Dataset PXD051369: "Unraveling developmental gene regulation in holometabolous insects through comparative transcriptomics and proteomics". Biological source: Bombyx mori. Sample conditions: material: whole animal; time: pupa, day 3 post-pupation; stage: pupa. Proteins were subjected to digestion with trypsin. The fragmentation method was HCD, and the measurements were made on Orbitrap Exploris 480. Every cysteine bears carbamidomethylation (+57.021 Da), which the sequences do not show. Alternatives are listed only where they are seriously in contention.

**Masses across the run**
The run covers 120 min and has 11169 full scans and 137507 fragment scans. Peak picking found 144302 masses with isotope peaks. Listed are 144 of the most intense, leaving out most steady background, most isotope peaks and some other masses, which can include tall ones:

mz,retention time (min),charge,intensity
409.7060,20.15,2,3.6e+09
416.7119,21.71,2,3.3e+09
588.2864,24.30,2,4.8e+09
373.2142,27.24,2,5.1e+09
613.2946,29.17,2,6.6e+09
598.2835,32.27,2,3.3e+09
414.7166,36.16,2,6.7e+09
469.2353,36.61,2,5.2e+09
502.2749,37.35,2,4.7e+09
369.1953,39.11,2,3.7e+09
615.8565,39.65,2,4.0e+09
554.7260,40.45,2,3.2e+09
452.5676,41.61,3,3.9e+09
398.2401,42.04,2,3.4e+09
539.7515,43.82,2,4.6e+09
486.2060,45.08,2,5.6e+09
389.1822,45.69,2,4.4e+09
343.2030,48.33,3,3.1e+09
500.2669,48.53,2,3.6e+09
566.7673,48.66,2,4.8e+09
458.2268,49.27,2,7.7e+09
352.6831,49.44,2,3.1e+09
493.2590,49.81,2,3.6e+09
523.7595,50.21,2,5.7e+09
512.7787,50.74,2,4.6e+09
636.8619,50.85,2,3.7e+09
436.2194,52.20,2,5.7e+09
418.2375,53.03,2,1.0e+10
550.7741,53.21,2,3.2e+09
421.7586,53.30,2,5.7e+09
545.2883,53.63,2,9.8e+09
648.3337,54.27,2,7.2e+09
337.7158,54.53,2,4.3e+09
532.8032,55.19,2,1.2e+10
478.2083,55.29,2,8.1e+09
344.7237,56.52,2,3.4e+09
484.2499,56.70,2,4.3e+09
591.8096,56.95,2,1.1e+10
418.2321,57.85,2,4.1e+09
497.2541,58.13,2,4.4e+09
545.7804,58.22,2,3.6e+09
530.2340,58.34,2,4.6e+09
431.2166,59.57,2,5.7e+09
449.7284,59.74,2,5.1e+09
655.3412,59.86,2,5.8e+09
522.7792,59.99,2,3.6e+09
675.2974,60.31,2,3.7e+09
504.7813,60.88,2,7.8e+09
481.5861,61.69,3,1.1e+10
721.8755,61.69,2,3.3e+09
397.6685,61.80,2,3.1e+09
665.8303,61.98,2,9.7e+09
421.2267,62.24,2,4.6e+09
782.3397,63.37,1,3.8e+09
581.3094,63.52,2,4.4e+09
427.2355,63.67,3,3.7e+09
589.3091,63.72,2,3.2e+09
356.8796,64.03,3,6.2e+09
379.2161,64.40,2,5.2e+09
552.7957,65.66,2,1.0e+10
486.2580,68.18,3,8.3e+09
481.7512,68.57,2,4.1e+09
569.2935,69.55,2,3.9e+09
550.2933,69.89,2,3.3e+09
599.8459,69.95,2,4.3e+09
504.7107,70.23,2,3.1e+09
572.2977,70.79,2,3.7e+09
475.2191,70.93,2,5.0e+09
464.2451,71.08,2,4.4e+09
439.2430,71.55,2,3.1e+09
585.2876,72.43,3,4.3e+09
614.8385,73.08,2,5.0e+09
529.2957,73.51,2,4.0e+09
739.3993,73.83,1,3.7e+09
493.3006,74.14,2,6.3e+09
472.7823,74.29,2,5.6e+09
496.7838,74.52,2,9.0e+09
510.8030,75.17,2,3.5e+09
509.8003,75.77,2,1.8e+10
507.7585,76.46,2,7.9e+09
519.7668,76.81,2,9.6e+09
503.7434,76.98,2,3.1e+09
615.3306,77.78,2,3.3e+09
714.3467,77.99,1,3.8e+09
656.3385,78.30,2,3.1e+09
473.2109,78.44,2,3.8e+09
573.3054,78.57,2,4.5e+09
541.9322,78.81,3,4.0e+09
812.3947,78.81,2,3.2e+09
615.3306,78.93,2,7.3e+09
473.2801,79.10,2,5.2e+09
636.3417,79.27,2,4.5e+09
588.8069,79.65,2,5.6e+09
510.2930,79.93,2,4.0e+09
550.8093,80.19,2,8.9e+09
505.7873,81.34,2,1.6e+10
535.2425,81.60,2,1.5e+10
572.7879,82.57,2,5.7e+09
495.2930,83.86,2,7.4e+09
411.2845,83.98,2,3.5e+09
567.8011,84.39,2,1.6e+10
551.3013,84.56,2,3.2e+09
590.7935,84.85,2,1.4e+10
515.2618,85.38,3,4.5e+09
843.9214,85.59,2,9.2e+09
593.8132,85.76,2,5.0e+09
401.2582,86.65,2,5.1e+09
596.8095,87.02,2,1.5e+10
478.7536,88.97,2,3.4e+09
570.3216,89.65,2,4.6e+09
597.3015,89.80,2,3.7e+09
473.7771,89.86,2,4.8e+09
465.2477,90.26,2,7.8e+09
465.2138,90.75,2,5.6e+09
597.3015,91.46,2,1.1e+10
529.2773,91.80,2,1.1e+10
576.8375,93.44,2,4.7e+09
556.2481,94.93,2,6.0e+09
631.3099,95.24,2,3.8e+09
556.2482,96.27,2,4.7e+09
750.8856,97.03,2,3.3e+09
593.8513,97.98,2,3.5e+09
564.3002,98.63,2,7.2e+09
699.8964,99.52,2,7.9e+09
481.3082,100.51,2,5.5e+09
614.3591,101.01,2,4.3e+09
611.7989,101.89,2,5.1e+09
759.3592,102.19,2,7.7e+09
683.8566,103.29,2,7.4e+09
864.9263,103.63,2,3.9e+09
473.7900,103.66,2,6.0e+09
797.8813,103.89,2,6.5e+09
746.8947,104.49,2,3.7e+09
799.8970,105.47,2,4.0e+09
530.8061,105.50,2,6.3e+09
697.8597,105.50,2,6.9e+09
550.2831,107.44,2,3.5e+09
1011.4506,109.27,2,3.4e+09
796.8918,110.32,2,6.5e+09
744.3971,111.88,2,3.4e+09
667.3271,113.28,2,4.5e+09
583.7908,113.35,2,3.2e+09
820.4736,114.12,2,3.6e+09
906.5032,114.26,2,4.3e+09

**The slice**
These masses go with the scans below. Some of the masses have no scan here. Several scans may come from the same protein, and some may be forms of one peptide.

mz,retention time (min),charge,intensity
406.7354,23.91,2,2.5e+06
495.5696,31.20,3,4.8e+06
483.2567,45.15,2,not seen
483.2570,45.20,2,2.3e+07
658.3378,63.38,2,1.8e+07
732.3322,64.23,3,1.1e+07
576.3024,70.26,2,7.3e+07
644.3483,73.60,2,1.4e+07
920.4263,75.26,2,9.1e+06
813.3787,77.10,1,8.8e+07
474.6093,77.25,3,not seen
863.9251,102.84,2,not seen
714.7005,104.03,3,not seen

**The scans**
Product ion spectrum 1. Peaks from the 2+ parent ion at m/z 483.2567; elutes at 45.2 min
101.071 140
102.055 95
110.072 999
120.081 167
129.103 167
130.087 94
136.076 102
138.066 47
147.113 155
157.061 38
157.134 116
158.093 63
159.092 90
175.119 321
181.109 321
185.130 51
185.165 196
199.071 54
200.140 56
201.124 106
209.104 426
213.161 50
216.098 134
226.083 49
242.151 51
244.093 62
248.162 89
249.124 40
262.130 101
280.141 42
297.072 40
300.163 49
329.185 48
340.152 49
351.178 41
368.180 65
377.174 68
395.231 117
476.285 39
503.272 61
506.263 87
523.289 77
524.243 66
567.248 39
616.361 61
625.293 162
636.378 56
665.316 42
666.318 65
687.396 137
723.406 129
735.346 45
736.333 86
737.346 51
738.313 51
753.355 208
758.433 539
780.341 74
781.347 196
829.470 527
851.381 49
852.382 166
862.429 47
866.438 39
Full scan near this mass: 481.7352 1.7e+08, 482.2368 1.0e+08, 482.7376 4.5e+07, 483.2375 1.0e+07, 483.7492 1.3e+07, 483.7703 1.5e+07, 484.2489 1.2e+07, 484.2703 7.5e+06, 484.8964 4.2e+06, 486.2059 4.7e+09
Ions assigned:
y1: 175.119
y6: 753.355
a2: 185.165
imm(F): 120.081
y5: 625.293
imm(Q): 101.071
y6-NH3: 736.333
y3: 377.174
y4: 524.243
y6-H2O 2+: 368.180
y1-NH3: 158.093
b2: 213.161
y6-H2O: 735.346
y7: 866.438
Plausible peptides:
#1 VLQTFSDR | 99%
Source protein: Gamma-glutamyl transpeptidase (100862776, A0A8R2GBJ5)

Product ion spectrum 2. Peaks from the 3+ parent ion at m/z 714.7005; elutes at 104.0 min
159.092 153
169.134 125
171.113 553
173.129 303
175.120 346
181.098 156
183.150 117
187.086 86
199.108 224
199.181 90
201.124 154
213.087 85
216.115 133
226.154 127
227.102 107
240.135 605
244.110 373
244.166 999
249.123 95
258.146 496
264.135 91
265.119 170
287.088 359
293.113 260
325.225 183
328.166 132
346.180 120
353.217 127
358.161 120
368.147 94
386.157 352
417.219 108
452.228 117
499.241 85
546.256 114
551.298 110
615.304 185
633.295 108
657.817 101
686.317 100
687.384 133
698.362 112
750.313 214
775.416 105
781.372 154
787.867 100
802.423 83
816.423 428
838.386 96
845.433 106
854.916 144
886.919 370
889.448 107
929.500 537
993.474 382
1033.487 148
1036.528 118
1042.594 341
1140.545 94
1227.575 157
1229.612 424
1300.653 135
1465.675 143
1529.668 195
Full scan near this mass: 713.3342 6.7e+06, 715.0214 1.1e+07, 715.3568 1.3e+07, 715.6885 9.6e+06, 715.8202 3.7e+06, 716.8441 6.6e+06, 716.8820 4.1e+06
Ions assigned:
y10: 1229.612
b2: 244.110
y1: 175.120
y10 2+: 615.304
imm(W): 159.092
y8: 1033.487
y11: 1300.653
a2: 216.115
y6: 889.448
Plausible peptides:
#1 GWIGVETVAPVGSDLYWHR | 85%
Source protein: Gamma-glutamyl transpeptidase (100862776, A0A8R2GBJ5)

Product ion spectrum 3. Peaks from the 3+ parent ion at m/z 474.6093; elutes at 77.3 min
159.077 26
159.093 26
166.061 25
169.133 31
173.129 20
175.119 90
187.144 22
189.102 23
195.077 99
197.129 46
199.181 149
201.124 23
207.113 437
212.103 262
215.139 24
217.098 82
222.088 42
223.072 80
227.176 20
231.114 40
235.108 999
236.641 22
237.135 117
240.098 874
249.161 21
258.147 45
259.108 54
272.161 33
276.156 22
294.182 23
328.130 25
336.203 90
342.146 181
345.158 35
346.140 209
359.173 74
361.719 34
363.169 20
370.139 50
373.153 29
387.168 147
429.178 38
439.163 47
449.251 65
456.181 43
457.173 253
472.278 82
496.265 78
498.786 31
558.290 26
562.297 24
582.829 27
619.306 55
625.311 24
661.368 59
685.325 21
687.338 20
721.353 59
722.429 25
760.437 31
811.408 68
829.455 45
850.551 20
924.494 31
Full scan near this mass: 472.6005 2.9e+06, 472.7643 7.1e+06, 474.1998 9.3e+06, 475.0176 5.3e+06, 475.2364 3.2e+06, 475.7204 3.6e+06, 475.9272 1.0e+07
Ions assigned:
a2: 199.181
y1: 175.119
y4: 496.265
y7: 811.408
y8: 924.494
y5: 625.311
b2: 227.176
Plausible peptides:
#1 IITGLLSVEPSHR | 60%
Source protein: non-specific serine/threonine protein kinase (A0A8R1WF19), if the peptide is right
Looks chimeric with: VHVPVEVHVPAPYPVEK/4 at m/z 474.76, with b2 237.135, y2 276.156, b3 336.203, y4 472.278, b6 661.368, b7 760.437

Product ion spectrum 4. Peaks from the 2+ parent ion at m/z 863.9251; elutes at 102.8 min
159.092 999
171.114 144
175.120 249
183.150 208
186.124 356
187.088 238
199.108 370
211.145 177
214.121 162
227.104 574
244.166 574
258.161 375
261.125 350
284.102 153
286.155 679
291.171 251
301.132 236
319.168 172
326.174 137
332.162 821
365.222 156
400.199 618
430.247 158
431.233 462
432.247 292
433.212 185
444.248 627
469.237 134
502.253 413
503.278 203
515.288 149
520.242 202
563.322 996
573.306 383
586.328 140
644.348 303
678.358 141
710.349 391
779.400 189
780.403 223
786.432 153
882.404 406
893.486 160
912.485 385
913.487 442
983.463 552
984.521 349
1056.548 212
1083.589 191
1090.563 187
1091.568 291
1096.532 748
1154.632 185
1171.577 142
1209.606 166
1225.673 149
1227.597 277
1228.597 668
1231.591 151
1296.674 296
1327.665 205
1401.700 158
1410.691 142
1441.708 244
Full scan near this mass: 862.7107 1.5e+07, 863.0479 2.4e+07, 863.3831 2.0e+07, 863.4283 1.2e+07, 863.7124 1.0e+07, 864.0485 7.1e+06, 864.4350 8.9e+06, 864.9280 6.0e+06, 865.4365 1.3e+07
Ions assigned:
imm(W): 159.092
y5: 563.322
b2: 286.155
y11 13C: 1228.597
b3: 400.199
a2: 258.161
y11: 1227.597
y7 13C: 780.403
y7: 779.400
y11-H2O: 1209.606
y3: 365.222
y6: 678.358
Plausible peptides:
#1 VWNVGDYITDPTFAK picked at isotope +1 | 85%
#2 VWN[Deamidated]VGDYITDPTFAK | 5%
A deamidated peptide is hard to tell from a heavier isotope of the unmodified one.
Source protein: Gamma-glutamyl transpeptidase (100862776, A0A8R2GBJ5)

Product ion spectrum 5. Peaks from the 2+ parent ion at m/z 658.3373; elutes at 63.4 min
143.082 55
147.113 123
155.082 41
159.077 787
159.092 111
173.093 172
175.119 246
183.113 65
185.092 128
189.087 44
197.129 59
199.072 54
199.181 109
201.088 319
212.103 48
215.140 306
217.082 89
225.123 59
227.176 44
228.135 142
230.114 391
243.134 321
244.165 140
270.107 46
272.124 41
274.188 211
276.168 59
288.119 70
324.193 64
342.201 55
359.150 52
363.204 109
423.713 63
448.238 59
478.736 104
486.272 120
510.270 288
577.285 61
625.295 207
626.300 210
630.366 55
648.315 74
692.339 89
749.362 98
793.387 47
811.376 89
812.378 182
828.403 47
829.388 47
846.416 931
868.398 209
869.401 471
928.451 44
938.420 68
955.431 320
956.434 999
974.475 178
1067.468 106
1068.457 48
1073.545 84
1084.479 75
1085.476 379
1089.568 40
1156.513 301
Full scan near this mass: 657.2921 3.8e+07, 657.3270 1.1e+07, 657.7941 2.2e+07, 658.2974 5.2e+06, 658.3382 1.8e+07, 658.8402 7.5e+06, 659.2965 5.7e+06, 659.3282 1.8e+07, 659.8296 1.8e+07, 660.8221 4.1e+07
Ions assigned:
y7: 846.416
b2: 243.134
a2: 215.140
y1: 175.119
y8: 974.475
y8-H2O 2+: 478.736
y6: 749.362
y9: 1073.545
y5: 648.315
b3-H2O: 324.193
y7 2+: 423.713
y4: 577.285
b2-H2O: 225.123
y3: 448.238
b3: 342.201
y7-NH3: 829.388
y7-H2O: 828.403
Plausible peptides:
#1 ELVQPTAELCR | 99%
Source protein: Gamma-glutamyl transpeptidase (100862776, A0A8R2GBJ5)
Looks chimeric with: SAAESGWDFSTR/2 at m/z 657.29, with b2 159.077, b3 230.114, y2 276.168, y4 510.270, y5 625.295, y6 811.376, y7 868.398, y8 955.431, y9 1084.479

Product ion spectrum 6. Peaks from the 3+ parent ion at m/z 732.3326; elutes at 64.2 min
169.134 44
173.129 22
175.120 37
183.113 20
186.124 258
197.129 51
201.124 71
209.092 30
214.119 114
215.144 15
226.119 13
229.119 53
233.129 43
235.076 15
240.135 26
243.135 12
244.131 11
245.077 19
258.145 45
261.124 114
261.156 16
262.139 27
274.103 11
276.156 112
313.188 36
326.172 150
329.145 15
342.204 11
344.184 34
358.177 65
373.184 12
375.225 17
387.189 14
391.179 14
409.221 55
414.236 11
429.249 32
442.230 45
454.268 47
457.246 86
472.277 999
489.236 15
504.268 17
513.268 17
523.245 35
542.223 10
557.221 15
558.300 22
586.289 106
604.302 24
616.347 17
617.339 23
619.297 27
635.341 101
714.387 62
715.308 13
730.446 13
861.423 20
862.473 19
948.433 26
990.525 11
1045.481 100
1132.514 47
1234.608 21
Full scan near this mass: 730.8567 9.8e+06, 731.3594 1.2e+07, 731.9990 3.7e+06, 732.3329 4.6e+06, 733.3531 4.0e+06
Ions assigned:
b9: 1045.481
b10: 1132.514
y1: 175.120
b9 2+: 523.245
b8: 948.433
b2: 245.077
Plausible peptides:
#1 DEDDVFVKPSPMTDGMSPAR picked at isotope +1 | 25%
Source protein: non-specific serine/threonine protein kinase (A0A8R1WF19), if the peptide is right

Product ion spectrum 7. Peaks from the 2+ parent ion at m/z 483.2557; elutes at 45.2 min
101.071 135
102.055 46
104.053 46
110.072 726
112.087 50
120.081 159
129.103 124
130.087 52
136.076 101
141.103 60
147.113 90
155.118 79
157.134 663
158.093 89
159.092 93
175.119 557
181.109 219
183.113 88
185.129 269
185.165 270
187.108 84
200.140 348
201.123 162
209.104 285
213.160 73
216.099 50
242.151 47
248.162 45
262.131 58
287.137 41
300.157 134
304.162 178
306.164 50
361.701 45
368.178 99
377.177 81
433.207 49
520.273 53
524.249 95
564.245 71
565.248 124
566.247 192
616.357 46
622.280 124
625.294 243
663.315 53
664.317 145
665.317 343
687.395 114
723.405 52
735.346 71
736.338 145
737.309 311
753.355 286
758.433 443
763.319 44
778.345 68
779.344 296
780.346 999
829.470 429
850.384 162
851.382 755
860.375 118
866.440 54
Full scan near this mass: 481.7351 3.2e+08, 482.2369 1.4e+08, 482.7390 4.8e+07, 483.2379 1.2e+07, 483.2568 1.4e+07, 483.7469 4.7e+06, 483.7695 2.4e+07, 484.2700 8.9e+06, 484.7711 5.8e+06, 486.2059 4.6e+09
Same precursor as scan 1 and at about the same time. Shared peaks include that scan's b2, y1, y3, y4, y5, y6 and y7.
Ions assigned:
y1: 175.119
y6: 753.355
a2: 185.165
y5: 625.294
imm(F): 120.081
imm(Q): 101.071
y6-H2O 2+: 368.178
y4: 524.249
y1-NH3: 158.093
y3: 377.177
b2: 213.160
y6-H2O: 735.346
y7: 866.440
imm(R-NH3): 112.087
Plausible peptides:
#1 VLQTFSDR | 99%
Source protein: Gamma-glutamyl transpeptidase (100862776, A0A8R2GBJ5)
Looks chimeric with: IADVMEER/2 at m/z 481.73, with b2 185.129, b3 300.157, y2 304.162, y3 433.207, y4 564.245, y5 663.315, y6 778.345

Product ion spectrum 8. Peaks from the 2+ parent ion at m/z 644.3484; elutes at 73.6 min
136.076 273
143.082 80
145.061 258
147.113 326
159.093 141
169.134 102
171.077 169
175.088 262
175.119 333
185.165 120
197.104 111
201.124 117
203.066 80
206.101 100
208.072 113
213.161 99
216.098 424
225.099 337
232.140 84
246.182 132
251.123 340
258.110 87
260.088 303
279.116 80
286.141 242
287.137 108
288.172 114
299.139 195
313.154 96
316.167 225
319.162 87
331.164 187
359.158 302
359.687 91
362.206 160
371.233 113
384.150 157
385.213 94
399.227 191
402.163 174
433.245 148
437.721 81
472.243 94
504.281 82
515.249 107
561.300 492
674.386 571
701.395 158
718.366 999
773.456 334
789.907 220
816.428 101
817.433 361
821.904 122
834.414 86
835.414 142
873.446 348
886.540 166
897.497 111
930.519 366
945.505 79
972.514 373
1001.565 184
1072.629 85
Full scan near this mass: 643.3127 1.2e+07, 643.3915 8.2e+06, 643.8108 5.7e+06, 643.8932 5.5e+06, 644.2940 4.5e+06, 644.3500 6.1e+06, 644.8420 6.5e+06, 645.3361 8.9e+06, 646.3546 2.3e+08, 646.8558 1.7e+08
Ions assigned:
y8: 674.386
y7: 561.300
b3: 216.098
y9: 773.456
y1: 147.113
b2: 145.061
int(ADLV): 399.227
y11: 1001.565
b5: 402.163
y10: 886.540
y4: 362.206
b5-H2O: 384.150
y5: 433.245
b4: 287.137
b6: 515.249
int(AAD): 258.110
y6: 504.281
Plausible peptides:
#1 SGAADLVLGAAGGTK | 99%
Source protein: Gamma-glutamyl transpeptidase (100862776, A0A8R2GBJ5)

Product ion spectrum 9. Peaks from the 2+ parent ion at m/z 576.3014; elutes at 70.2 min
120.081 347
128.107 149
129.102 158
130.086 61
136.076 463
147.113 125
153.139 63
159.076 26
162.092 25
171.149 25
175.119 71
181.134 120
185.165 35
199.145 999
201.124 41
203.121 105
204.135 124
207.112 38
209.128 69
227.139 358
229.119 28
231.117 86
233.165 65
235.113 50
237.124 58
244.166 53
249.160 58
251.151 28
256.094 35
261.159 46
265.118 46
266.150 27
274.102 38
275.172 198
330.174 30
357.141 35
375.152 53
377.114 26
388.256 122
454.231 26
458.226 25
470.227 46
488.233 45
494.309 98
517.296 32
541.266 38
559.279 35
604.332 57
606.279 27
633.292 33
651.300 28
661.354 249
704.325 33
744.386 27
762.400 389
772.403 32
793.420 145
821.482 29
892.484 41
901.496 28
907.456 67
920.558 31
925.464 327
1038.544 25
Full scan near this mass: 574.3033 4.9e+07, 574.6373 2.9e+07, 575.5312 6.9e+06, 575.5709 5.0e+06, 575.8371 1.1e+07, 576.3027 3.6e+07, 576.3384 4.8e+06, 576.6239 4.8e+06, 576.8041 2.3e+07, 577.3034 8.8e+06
Ions assigned: -
Plausible peptides: none found

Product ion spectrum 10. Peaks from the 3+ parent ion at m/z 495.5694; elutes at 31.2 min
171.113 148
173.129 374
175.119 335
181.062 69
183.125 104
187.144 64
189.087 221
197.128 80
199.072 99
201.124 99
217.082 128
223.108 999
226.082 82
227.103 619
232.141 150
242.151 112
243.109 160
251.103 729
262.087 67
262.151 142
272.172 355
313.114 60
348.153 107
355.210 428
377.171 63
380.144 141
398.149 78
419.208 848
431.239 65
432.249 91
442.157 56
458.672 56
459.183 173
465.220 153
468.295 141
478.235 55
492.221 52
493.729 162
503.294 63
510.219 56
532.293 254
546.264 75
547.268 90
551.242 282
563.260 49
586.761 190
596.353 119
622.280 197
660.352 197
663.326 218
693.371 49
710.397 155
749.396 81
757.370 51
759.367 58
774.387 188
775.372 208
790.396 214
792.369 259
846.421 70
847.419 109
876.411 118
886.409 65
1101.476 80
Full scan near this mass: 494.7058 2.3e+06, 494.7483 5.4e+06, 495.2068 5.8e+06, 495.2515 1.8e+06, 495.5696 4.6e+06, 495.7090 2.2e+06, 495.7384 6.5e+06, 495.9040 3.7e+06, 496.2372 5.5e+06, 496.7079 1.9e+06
Ions assigned:
y1: 175.119
y10 2+: 551.242
y7: 792.369
y6: 663.326
y12 2+: 622.280
y11 2+: 586.761
y9 2+: 493.729
y8 2+: 465.220
y2: 232.141
b3: 242.151
y10: 1101.476
y5: 503.294
Plausible peptides:
#1 AAVAAN[Deamidated]GHECATVGR | 99%
Source protein: Gamma-glutamyl transpeptidase (100862776, A0A8R2GBJ5)

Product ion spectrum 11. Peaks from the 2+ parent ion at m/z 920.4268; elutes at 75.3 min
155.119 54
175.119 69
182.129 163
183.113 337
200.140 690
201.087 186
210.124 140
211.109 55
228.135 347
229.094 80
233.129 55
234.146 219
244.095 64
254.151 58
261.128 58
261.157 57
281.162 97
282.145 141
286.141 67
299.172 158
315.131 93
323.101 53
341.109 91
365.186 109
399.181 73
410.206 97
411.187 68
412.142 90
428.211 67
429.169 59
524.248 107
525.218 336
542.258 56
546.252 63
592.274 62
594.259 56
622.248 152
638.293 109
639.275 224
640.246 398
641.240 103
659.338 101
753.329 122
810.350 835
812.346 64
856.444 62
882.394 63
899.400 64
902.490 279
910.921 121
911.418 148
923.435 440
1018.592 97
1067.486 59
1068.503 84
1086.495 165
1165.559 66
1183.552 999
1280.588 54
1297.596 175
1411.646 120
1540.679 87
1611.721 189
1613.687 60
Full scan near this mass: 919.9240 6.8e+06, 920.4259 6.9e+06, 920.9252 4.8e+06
Ions assigned: -
Plausible peptides: not identified

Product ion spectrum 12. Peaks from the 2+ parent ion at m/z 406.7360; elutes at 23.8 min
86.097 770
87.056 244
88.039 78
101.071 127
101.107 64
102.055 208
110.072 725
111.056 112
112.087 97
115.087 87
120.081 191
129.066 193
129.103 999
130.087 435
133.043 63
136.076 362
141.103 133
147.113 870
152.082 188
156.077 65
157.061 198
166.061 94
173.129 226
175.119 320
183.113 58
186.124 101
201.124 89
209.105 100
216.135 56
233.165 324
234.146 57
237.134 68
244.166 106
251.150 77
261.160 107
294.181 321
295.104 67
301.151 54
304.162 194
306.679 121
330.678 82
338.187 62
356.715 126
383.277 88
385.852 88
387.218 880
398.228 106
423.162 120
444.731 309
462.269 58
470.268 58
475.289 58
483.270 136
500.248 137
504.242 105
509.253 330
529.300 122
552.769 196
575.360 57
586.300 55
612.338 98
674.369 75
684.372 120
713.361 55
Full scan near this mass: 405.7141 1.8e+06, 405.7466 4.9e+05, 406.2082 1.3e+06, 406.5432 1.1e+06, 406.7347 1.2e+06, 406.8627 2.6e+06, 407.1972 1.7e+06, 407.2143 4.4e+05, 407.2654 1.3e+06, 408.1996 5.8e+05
Ions assigned: -
Plausible peptides: unassigned

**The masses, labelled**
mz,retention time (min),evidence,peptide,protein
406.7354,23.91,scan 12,no label,-
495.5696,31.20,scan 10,AAVAAN[Deamidated]GHECATVGR,Gamma-glutamyl transpeptidase (A0A8R2GBJ5)
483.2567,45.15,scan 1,VLQTFSDR,Gamma-glutamyl transpeptidase (A0A8R2GBJ5)
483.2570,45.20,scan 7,VLQTFSDR,Gamma-glutamyl transpeptidase (A0A8R2GBJ5)
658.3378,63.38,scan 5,ELVQPTAELCR,Gamma-glutamyl transpeptidase (A0A8R2GBJ5)
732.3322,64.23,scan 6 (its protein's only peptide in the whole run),DEDDVFVKPSPMTDGMSPAR picked at isotope +1 (only a guess),"non-specific serine/threonine protein kinase (A0A8R1WF19), if the peptide is right (rests on one peptide)"
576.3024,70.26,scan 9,no label,-
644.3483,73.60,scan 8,SGAADLVLGAAGGTK,Gamma-glutamyl transpeptidase (A0A8R2GBJ5)
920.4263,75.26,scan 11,no label,-
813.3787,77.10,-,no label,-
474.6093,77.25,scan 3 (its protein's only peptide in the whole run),IITGLLSVEPSHR (uncertain),"non-specific serine/threonine protein kinase (A0A8R1WF19), if the peptide is right (rests on one peptide)"
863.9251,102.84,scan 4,VWNVGDYITDPTFAK picked at isotope +1,Gamma-glutamyl transpeptidase (A0A8R2GBJ5)
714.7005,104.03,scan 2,GWIGVETVAPVGSDLYWHR,Gamma-glutamyl transpeptidase (A0A8R2GBJ5)

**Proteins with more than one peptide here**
- Scans 1, 2, 4, 5, 7, 8 and 10: 6 peptides of Gamma-glutamyl transpeptidase (100862776, A0A8R2GBJ5). These scans cover residues 46-60, 159-169, 181-188, 207-221, 301-319 and 471-485 of its 581 residues.